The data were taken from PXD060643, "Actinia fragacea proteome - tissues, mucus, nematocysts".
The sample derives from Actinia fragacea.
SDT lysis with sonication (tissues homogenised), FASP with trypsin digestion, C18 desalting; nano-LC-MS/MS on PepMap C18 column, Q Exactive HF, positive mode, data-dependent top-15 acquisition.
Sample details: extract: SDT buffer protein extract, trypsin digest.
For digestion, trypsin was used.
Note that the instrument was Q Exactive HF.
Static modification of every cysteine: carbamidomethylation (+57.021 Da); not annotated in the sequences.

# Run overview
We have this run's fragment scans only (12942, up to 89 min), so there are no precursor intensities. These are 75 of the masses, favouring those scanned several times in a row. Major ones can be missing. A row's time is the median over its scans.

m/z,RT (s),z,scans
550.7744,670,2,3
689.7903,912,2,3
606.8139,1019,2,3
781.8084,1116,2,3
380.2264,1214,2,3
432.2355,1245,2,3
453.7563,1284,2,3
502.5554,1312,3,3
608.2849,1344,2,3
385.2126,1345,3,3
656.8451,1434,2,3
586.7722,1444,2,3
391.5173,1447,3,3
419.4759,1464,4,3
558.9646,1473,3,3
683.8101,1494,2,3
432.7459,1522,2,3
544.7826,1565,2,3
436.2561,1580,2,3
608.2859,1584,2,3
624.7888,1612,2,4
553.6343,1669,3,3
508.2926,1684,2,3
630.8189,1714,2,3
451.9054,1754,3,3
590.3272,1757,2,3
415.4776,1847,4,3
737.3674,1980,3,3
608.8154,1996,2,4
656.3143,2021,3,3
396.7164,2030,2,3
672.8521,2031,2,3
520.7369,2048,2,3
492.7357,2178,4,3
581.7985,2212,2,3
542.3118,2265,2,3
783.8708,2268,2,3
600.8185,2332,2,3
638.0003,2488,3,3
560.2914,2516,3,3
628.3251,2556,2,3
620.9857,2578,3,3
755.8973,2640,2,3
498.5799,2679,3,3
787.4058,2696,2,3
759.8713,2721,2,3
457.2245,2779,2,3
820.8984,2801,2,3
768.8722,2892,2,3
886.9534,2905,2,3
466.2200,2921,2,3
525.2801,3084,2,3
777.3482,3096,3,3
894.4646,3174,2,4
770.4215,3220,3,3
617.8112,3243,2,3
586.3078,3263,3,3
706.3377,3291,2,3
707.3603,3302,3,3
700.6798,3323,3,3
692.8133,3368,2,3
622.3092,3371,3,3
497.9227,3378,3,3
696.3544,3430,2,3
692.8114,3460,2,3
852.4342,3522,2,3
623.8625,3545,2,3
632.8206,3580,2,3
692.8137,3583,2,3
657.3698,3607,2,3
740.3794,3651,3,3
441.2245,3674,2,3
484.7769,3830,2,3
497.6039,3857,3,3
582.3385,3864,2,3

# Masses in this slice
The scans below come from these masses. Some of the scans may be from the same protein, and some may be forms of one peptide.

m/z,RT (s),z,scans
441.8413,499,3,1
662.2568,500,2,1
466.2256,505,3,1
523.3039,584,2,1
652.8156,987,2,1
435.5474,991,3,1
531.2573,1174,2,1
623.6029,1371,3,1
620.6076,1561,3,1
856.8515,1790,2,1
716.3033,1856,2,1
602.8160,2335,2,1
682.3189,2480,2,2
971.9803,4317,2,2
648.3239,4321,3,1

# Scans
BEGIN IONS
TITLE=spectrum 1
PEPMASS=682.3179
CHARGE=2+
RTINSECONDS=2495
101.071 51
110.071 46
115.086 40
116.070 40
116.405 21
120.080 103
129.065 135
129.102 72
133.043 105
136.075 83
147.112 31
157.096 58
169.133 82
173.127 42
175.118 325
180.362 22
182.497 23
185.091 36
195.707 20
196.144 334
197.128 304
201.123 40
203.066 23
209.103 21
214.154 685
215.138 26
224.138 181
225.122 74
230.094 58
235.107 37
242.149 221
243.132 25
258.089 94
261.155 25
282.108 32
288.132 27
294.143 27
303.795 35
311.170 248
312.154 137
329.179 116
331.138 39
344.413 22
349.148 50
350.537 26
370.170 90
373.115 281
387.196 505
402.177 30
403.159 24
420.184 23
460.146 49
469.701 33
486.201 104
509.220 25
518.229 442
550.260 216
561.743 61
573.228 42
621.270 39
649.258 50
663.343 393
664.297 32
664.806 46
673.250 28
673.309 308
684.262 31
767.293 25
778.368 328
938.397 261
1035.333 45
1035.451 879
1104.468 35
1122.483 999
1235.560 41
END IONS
Peak annotations: a1 = 101.07, Imm-C(cam) = 133.04, Imm-Y = 136.08, int. SP-CO = 157.10, int. IS-CO = 173.13, y1 = 175.12, int. SP = 185.09, int. IS = 201.12, a2 = 214.15, b2-H2O = 224.14, b2-NH3 = 225.12, int. PC-CO = 230.09, b2 = 242.15, int. PC = 258.09, b3-H2O = 311.17, b3-NH3 = 312.15, b3 = 329.18, y3-NH3 = 370.17, int. PCD = 373.12, y3 = 387.20, int. SPCD = 460.15, y7++ = 469.70, int. PCDL = 486.20, y8-H2O++ = 509.22, y8++ = 518.23, y4 = 550.26, y9++ = 561.74, int. PCDLY = 649.26, y5 = 663.34, precursor-H2O++ = 673.31, b6-NH3 = 684.26, y6 = 778.37, y7 = 938.40, y8 = 1035.45, y9-H2O = 1104.47, y9 = 1122.48, y10 = 1235.56
Rank 1: QISPCDLYPDR, probability 0.99
From: Mucin-5AC-like (LOC116293413, A0A6P8HLS4, Actinia tenebrosa)

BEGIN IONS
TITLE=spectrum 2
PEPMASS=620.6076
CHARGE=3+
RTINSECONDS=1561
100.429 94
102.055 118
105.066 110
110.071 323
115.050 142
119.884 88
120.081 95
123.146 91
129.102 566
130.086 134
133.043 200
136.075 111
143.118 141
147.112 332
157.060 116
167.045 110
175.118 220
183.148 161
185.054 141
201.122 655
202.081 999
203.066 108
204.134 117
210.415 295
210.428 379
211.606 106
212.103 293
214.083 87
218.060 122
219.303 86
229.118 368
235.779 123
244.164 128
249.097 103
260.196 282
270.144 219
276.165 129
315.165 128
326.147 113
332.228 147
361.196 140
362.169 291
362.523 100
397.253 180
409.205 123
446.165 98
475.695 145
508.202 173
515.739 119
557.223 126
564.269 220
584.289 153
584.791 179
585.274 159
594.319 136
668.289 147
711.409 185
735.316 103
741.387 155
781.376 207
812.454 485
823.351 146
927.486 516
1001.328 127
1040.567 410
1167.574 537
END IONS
Peak annotations: Imm-E = 102.06, Imm-F = 120.08, y1-H2O = 129.10, y1-NH3 = 130.09, Imm-C(cam) = 133.04, y1 = 147.11, a2 = 201.12, b2 = 229.12, y3 = 332.23, b4 = 446.17, y10++ = 584.29, y10++ iso1 = 584.79, y5 = 594.32, y6 = 741.39, b9-NH3 = 1001.33, y10 = 1167.57
Rank 1: VEGCSCPNNTFFDGKK, probability 0.90
From: Mucin-5AC-like (LOC116293413, A0A6P8HLS4, Actinia tenebrosa)

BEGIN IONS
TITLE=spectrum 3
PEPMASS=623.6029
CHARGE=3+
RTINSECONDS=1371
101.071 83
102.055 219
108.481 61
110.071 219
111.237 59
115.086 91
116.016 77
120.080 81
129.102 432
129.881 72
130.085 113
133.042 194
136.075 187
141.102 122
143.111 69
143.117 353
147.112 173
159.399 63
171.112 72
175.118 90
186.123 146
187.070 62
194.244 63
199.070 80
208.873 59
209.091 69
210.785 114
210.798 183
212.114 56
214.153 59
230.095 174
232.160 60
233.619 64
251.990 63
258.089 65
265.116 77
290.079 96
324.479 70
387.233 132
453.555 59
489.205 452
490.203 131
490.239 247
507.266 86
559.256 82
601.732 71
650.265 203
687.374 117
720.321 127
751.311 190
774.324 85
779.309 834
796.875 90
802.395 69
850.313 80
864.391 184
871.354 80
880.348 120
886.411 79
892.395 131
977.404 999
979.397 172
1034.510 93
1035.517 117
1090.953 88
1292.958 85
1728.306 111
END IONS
Peak annotations: Imm-E = 102.06, Imm-F = 120.08, y1-H2O = 129.10, y1-NH3 = 130.09, Imm-C(cam) = 133.04, y1 = 147.11, y7++ = 489.21, b4 = 490.24, b5 = 650.27, y5 = 720.32, a6 = 751.31, b6 = 779.31, y6 = 880.35, b7 = 892.40, y7 = 977.40
Rank 1: REGFCELPCCRPCK, probability 0.99
From: Mucin-5AC-like (LOC116293413, A0A6P8HLS4, Actinia tenebrosa)

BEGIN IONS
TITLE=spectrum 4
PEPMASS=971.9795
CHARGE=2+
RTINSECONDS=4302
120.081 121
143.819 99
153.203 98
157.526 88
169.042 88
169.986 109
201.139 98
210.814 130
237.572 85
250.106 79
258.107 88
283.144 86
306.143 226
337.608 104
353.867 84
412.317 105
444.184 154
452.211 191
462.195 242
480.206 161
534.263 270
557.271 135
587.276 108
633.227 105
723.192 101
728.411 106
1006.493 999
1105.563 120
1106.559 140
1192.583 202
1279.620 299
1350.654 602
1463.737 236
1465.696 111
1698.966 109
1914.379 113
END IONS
Peak annotations: Imm-F = 120.08, b3-H2O = 258.11, int. TGF = 306.14, a5 = 452.21, b5-H2O = 462.20, b5 = 480.21, y4 = 534.26, int. PEFVN = 587.28, y8 = 1006.49, y9 = 1105.56, y9 iso1 = 1106.56, y10 = 1192.58, y11 = 1279.62, y12 = 1350.65, y13 = 1463.74
Rank 1: SSTGFIASSVPEFVNSWK, probability 0.90
From: Mucin-5AC-like (LOC116293413, A0A6P8HLS4, Actinia tenebrosa)

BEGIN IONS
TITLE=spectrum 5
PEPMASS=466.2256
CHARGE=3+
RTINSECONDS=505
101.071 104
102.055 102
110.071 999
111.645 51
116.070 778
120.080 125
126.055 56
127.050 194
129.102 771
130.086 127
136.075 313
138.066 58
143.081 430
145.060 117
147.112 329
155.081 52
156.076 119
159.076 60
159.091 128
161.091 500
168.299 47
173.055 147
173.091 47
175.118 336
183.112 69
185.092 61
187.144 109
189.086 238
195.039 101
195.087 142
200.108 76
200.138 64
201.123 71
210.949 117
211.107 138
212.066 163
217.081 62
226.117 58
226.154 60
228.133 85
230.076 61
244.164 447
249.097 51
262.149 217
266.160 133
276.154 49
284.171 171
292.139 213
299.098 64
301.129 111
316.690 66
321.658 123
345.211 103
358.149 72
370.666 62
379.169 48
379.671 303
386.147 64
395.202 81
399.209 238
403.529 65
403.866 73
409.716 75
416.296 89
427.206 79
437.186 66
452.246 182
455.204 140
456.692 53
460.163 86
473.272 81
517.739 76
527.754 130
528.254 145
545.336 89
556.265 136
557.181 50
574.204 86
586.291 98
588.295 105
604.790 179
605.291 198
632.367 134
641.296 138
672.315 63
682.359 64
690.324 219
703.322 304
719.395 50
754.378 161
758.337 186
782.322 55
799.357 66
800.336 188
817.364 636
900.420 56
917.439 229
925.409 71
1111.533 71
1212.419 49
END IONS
Peak annotations: Imm-E = 102.06, Imm-H = 110.07, y1-H2O = 129.10, y1-NH3 = 130.09, Imm-Y = 136.08, y1 = 147.11, a2 = 161.09, b2 = 189.09, y2-H2O = 266.16, y2 = 284.17, int. PGH = 292.14, int. GHY = 358.15, y3-H2O = 395.20, y10+++ = 403.53, y10+++ iso1 = 403.87, int. PGHY = 455.20, y8++ = 527.75, int. HYLN = 528.25, y9++ = 556.27, y10++ = 604.79, y10++ iso1 = 605.29, y5 = 641.30, y6 = 754.38, y7-NH3 = 900.42, y7 = 917.44, y9 = 1111.53
Rank 1: STPGHYLNNEHK, probability 0.99
From: Mucin-5AC-like (LOC116293413, A0A6P8HLS4, Actinia tenebrosa)

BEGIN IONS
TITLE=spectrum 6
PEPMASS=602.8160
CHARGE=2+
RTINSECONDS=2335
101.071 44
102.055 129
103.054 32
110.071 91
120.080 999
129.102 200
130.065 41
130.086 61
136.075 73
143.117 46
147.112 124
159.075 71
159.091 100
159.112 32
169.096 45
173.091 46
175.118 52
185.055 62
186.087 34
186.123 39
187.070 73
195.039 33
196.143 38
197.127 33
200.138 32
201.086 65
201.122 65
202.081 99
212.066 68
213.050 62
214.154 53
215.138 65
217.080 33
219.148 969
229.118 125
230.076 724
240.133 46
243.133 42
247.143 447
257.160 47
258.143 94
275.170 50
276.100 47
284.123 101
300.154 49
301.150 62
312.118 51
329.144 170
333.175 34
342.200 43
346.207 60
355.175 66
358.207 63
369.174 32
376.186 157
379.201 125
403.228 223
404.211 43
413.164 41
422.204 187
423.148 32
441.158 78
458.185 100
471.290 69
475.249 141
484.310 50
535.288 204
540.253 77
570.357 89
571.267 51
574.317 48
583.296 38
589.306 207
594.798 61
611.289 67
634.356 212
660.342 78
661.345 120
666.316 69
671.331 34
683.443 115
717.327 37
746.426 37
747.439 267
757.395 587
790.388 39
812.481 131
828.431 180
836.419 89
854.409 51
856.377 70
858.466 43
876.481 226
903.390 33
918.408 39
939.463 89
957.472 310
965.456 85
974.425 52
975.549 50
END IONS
Peak annotations: Imm-Q = 101.07, Imm-E = 102.06, y1-H2O = 129.10, y1-NH3 = 130.09, y1 = 147.11, a2 = 202.08, b2-H2O = 212.07, b2-NH3 = 213.05, b2 = 230.08, y2-H2O = 257.16, y2-NH3 = 258.14, y2 = 275.17, a3 = 301.15, b3-NH3 = 312.12, b3 = 329.14, int. VEI = 342.20, y3-CH4SO = 358.21, y3 = 422.20, b4-NH3 = 441.16, b4 = 458.19, y4-CH4SO = 471.29, y4 = 535.29, y5-CH4SO = 570.36, b5 = 571.27, y5 = 634.36, y6-CH4SO = 683.44, y6 = 747.44, y7-CH4SO = 812.48, y7-H2O = 858.47, y7 = 876.48, y8 = 975.55
Rank 1: DNVEIVLM[+15.9949]QK, probability 0.99
From: Mucin-5AC-like (LOC116293413, A0A6P8HLS4, Actinia tenebrosa)

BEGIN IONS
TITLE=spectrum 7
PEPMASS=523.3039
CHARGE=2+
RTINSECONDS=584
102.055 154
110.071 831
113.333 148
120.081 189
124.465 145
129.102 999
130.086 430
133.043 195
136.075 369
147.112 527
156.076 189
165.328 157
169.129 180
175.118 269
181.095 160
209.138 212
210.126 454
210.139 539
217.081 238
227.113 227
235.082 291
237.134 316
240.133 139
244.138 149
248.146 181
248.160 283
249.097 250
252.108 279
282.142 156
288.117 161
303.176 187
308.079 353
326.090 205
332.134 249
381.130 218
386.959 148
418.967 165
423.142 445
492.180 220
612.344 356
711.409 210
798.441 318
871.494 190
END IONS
Peak annotations: no assignments
Rank 1: none found

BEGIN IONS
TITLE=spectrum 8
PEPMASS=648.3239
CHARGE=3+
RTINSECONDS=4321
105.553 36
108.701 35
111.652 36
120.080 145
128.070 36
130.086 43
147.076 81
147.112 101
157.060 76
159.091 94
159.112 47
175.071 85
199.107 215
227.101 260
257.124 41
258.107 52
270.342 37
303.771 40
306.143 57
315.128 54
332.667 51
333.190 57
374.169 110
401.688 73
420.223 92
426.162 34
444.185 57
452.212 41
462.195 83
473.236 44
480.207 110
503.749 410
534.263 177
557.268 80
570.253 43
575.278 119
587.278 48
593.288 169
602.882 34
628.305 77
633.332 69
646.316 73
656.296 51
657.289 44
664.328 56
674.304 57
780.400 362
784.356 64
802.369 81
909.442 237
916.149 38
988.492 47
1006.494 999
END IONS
Same neutral mass as scan 4, at another charge and at about the same time. Recurring here: scan 4's b5, y4 and y8.
Peak annotations: Imm-F = 120.08, y1-NH3 = 130.09, a2 = 147.08, y1 = 147.11, b2-H2O = 157.06, Imm-W = 159.09, b2 = 175.07, int. PE-CO = 199.11, int. PE = 227.10, b3-H2O = 258.11, int. TGF = 306.14, b4-H2O = 315.13, y2 = 333.19, int. PEF = 374.17, y3 = 420.22, a5 = 452.21, b5-H2O = 462.20, int. VPEF = 473.24, b5 = 480.21, y8++ = 503.75, y4 = 534.26, b6-H2O = 575.28, int. PEFVN = 587.28, b6 = 593.29, y5 = 633.33, b7-H2O = 646.32, b7 = 664.33, y6 = 780.40, y7 = 909.44, y8-H2O = 988.49, y8 = 1006.49
Rank 1: SSTGFIASSVPEFVNSWK, probability 0.99
From: Mucin-5AC-like (LOC116293413, A0A6P8HLS4, Actinia tenebrosa)

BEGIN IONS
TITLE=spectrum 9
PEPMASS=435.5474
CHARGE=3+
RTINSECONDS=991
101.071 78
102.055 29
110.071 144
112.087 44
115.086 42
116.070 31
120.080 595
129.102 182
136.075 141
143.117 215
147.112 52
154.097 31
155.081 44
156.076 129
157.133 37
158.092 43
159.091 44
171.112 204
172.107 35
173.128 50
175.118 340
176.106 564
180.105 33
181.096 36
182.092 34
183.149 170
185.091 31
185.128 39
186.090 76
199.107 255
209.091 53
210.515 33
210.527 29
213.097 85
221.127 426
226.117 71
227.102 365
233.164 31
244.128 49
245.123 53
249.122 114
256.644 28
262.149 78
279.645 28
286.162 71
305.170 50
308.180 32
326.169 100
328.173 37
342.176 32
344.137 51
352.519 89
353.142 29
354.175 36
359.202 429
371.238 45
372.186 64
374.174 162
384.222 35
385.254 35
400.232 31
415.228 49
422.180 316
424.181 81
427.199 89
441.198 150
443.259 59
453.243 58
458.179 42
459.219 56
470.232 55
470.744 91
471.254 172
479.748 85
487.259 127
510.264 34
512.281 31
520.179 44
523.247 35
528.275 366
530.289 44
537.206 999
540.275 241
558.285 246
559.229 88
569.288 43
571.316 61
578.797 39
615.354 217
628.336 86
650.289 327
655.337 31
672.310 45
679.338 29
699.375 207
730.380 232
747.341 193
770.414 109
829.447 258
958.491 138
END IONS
Peak annotations: Imm-R-NH3 = 112.09, y1-NH3 = 158.09, y1 = 175.12, b2-H2O = 226.12, b2-NH3 = 227.10, b2 = 244.13, y2-NH3 = 245.12, y2 = 262.15, b6++ = 279.65, int. PID = 326.17, b7++ = 328.17, b4-H2O = 354.18, b4 = 372.19, y6++ = 374.17, y3 = 422.18, a5 = 443.26, b5-H2O = 453.24, b5 = 471.25, y4-NH3 = 520.18, a6 = 530.29, y4 = 537.21, b6-H2O = 540.28, b6 = 558.29, y5 = 650.29, b7 = 655.34, y6 = 747.34
Rank 1: DKGAVSPIDCSR, probability 0.99
From: Mucin-5AC-like (LOC116293413, A0A6P8HLS4, Actinia tenebrosa)

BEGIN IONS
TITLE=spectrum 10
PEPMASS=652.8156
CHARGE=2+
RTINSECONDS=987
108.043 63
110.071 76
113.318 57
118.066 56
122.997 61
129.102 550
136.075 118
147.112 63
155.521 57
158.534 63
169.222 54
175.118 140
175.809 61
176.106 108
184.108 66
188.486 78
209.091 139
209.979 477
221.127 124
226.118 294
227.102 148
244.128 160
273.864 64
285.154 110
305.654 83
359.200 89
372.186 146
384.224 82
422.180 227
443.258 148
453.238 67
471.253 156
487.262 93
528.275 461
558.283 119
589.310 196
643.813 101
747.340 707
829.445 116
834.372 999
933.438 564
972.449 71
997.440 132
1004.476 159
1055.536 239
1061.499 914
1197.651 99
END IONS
The same neutral mass as scan 9, in a different charge state and at about the same time. Recurring here: that scan's b2, b4, b5, b6, y1, y3 and y6.
Peak annotations: y1 = 175.12, b2-H2O = 226.12, b2-NH3 = 227.10, b2 = 244.13, b4 = 372.19, y3 = 422.18, a5 = 443.26, b5-H2O = 453.24, b5 = 471.25, b6 = 558.28, precursor-H2O++ = 643.81, y6 = 747.34, y7 = 834.37, y8 = 933.44, y9 = 1004.48, y10 = 1061.50
Rank 1: DKGAVSPIDCSR, probability 0.99
From: Mucin-5AC-like (LOC116293413, A0A6P8HLS4, Actinia tenebrosa)

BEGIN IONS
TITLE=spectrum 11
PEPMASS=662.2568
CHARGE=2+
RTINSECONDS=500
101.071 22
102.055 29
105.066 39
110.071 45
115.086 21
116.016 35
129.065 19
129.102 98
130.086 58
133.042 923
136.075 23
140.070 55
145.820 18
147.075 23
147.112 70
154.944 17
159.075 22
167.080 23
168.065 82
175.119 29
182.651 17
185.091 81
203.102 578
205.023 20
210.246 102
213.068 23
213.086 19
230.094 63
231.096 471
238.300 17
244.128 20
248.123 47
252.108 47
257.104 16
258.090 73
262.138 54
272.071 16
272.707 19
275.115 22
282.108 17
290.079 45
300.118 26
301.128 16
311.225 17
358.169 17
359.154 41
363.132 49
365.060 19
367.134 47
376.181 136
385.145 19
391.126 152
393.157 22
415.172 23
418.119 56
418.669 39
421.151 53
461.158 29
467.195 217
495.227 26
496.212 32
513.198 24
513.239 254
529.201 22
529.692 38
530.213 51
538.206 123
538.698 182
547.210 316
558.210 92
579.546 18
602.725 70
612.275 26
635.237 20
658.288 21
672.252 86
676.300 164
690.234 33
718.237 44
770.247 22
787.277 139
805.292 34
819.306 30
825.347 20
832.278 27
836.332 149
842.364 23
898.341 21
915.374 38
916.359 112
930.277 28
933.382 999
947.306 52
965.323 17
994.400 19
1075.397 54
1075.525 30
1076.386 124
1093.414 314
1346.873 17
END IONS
Peak annotations: Imm-E = 102.06, Imm-H = 110.07, y1-H2O = 129.10, y1-NH3 = 130.09, Imm-C(cam) = 133.04, Imm-Y = 136.08, y1 = 147.11, a2 = 203.10, b2-H2O = 213.09, int. CP-CO = 230.09, b2 = 231.10, y2-H2O = 244.13, int. HN = 252.11, int. CP = 258.09, y2 = 262.14, int. EC = 290.08, int. YH = 301.13, y3-H2O = 358.17, y3-NH3 = 359.15, a3 = 363.13, int. HND = 367.13, y3 = 376.18, b3 = 391.13, int. YHN = 415.17, int. CPC = 418.12, y6++ = 418.67, int. PCY = 421.15, int. CYH = 461.16, y7++ = 467.20, y4-H2O = 495.23, y4-NH3 = 496.21, y4 = 513.24, y8-H2O++ = 538.21, y8-NH3++ = 538.70, y8++ = 547.21, int. PCYH = 558.21, y9-H2O++ = 602.73, y5-H2O = 658.29, int. PCYHN = 672.25, y5 = 676.30, int. PCYHND = 787.28, y6-NH3 = 819.31, y6 = 836.33, y7-H2O = 915.37, y7-NH3 = 916.36, y7 = 933.38, y8-H2O = 1075.40, y8-NH3 = 1076.39, y8 = 1093.41
Rank 1: TECPCYHNDK, probability 0.99
From: Mucin-5AC-like (LOC116293413, A0A6P8HLS4, Actinia tenebrosa)

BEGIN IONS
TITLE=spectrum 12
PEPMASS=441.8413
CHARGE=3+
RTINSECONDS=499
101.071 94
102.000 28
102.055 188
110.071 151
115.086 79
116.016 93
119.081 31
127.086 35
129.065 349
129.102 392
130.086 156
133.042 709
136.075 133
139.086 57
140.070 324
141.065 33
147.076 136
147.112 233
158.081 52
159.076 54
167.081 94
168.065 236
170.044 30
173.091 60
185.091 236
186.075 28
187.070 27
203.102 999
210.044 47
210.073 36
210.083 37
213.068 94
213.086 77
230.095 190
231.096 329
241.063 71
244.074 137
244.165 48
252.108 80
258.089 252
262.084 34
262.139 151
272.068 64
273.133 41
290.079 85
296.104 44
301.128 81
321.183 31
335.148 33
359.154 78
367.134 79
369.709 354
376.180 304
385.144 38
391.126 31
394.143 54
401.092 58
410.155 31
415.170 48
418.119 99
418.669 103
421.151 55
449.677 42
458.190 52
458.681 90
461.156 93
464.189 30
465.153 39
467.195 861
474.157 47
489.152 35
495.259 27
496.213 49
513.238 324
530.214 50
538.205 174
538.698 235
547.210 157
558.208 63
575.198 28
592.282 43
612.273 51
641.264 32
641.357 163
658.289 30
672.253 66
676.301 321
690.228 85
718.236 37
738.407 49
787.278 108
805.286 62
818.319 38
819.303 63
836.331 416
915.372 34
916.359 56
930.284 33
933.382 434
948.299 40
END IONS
Same neutral mass as scan 11, at another charge and at about the same time. Recurring here: that scan's y3, y4, y5, y6, y6++, y7, y7++ and y8++.
Peak annotations: Imm-E = 102.06, Imm-H = 110.07, y1-H2O = 129.10, y1-NH3 = 130.09, Imm-C(cam) = 133.04, Imm-Y = 136.08, y1 = 147.11, a2 = 203.10, b2-H2O = 213.09, int. CP-CO = 230.10, b2 = 231.10, int. HN = 252.11, int. CP = 258.09, int. EC-CO = 262.08, y2 = 262.14, int. EC-H2O = 272.07, int. YH-CO = 273.13, int. EC = 290.08, int. YH = 301.13, y3-NH3 = 359.15, int. HND = 367.13, y3 = 376.18, b3 = 391.13, y6-NH3++ = 410.16, int. YHN = 415.17, int. CPC = 418.12, y6++ = 418.67, int. PCY = 421.15, y7-H2O++ = 458.19, y7-NH3++ = 458.68, int. CYH = 461.16, y7++ = 467.20, y4-NH3 = 496.21, y4 = 513.24, y8-H2O++ = 538.21, y8-NH3++ = 538.70, y8++ = 547.21, int. PCYH = 558.21, int. CYHN = 575.20, y5-H2O = 658.29, int. PCYHN = 672.25, y5 = 676.30, int. PCYHND = 787.28, y6-H2O = 818.32, y6-NH3 = 819.30, y6 = 836.33, y7-H2O = 915.37, y7-NH3 = 916.36, y7 = 933.38
Rank 1: TECPCYHNDK, probability 0.99
From: Mucin-5AC-like (LOC116293413, A0A6P8HLS4, Actinia tenebrosa)

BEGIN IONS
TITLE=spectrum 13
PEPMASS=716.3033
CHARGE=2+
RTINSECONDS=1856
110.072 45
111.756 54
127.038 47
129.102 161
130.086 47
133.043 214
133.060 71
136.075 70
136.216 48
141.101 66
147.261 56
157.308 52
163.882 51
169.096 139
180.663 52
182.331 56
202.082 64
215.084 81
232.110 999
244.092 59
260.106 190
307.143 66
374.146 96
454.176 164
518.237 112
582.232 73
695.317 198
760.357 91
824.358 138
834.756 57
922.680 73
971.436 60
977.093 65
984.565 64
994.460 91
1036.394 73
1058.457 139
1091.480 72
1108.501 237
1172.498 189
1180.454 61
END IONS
Peak annotations: y1-H2O = 129.10, y1-NH3 = 130.09, a1 = 133.04, int. NS = 202.08, a2 = 232.11, b2 = 260.11, y2 = 307.14, b3 = 374.15, y3 = 454.18, y4-CH4SO = 518.24, y4 = 582.23, y5 = 695.32, y6-CH4SO = 760.36, y6 = 824.36, y7 = 971.44, y8-CH4SO = 994.46, y8 = 1058.46, y9-CH4SO = 1108.50, y9 = 1172.50
Rank 1: CVNSFELQM[+15.9949]CK, probability 0.90
From: Mucin-5AC-like (LOC116293413, A0A6P8HLS4, Actinia tenebrosa)

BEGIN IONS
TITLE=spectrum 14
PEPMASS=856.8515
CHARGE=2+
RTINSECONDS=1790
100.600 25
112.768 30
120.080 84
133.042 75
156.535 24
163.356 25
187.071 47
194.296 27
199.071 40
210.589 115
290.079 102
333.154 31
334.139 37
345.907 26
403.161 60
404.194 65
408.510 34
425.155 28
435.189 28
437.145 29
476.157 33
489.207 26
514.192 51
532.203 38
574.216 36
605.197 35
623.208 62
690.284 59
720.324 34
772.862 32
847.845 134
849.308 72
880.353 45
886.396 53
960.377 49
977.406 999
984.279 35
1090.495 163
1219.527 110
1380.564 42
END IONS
Compared with scan 3, this peptide measures about 156.10 Da lighter. The peaks in common include that scan's y5, y6, y7 and y7++. Shifted by that mass: scan 3's b4 to 334.14 (b3 here), b6 to 623.21 (b5 here).
Peak annotations: Imm-F = 120.08, Imm-C(cam) = 133.04, b2 = 187.07, int. CE = 290.08, b3 = 334.14, int. CEL = 403.16, y3 = 404.19, int. FCE = 437.15, b4-H2O = 476.16, y7++ = 489.21, int. PCCR = 574.22, b5-H2O = 605.20, b5 = 623.21, y10++ = 690.28, y5 = 720.32, precursor-H2O++ = 847.85, y6 = 880.35, y7-NH3 = 960.38, y7 = 977.41, y8 = 1090.50, y9 = 1219.53
Rank 1: EGFCELPCCRPCK, probability 0.99
From: Mucin-5AC-like (LOC116293413, A0A6P8HLS4, Actinia tenebrosa)

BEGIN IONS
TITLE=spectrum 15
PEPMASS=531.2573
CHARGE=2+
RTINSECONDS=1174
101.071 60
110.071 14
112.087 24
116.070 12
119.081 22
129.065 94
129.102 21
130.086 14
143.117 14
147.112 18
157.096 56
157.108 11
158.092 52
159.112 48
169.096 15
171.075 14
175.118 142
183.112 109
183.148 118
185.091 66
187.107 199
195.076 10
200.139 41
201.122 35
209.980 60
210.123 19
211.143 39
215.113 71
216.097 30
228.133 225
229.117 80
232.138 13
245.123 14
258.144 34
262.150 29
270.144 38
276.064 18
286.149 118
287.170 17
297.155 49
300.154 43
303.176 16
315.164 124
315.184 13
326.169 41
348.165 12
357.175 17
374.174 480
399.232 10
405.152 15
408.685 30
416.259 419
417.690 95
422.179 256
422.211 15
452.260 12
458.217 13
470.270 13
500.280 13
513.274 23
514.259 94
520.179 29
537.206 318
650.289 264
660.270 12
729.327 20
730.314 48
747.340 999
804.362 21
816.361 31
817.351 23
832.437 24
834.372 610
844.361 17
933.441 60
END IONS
Against scan 10, the neutral mass is about 243.12 Da lighter. Recurring here: scan 10's y1, y3, y6, y7 and y8. Moved by the same mass: scan 10's b4 to 129.07 (b2 here), b5 to 228.13 (b3 here), b6 to 315.16 (b4 here).
Peak annotations: a2 = 101.07, Imm-R-NH3 = 112.09, b2 = 129.07, int. SP-CO = 157.10, y1-H2O = 157.11, y1-NH3 = 158.09, int. VS-CO = 159.11, int. VS-H2O = 169.10, y1 = 175.12, int. PI-CO = 183.15, int. SP = 185.09, int. VS = 187.11, a3 = 200.14, int. ID-CO = 201.12, b3-H2O = 210.12, int. PI = 211.14, b3 = 228.13, int. ID = 229.12, y2-NH3 = 245.12, int. AVS = 258.14, y2 = 262.15, int. DC = 276.06, a4 = 287.17, b4-H2O = 297.16, b4 = 315.16, int. PID = 326.17, y6++ = 374.17, y3-NH3 = 405.15, y7-H2O++ = 408.69, y7++ = 417.69, y3 = 422.18, y8-H2O++ = 458.22, y4-NH3 = 520.18, y4 = 537.21, y5 = 650.29, y6-H2O = 729.33, y6-NH3 = 730.31, y6 = 747.34, y7-H2O = 816.36, y7-NH3 = 817.35, y7 = 834.37, y8 = 933.44
Rank 1: GAVSPIDCSR, probability 0.99
From: Mucin-5AC-like (LOC116293413, A0A6P8HLS4, Actinia tenebrosa)

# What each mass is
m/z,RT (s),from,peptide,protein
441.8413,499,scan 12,TECPCYHNDK,Mucin-5AC-like (A0A6P8HLS4)
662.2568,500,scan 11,TECPCYHNDK,Mucin-5AC-like (A0A6P8HLS4)
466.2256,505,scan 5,STPGHYLNNEHK,Mucin-5AC-like (A0A6P8HLS4)
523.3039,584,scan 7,unknown,-
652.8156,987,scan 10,DKGAVSPIDCSR,Mucin-5AC-like (A0A6P8HLS4)
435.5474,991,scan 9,DKGAVSPIDCSR,Mucin-5AC-like (A0A6P8HLS4)
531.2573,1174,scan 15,GAVSPIDCSR,Mucin-5AC-like (A0A6P8HLS4)
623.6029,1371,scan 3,REGFCELPCCRPCK,Mucin-5AC-like (A0A6P8HLS4)
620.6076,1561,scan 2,VEGCSCPNNTFFDGKK,Mucin-5AC-like (A0A6P8HLS4)
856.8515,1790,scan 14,EGFCELPCCRPCK,Mucin-5AC-like (A0A6P8HLS4)
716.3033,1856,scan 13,CVNSFELQM[+15.9949]CK,Mucin-5AC-like (A0A6P8HLS4)
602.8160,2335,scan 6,DNVEIVLM[+15.9949]QK,Mucin-5AC-like (A0A6P8HLS4)
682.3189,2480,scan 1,QISPCDLYPDR,Mucin-5AC-like (A0A6P8HLS4)
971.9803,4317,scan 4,SSTGFIASSVPEFVNSWK,Mucin-5AC-like (A0A6P8HLS4)
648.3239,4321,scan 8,SSTGFIASSVPEFVNSWK,Mucin-5AC-like (A0A6P8HLS4)

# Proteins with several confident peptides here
- Scans 1, 2, 3, 4, 5, 6, 8, 9, 10, 11, 12, 13, 14 and 15: 11 peptides of Mucin-5AC-like (LOC116293413, A0A6P8HLS4, Actinia tenebrosa). These scans cover residues 1244-1255, 1260-1269, 1359-1370, 1434-1444, 1453-1462, 1558-1575, 1585-1595, 1666-1679 and 1714-1729 of its 1848 residues.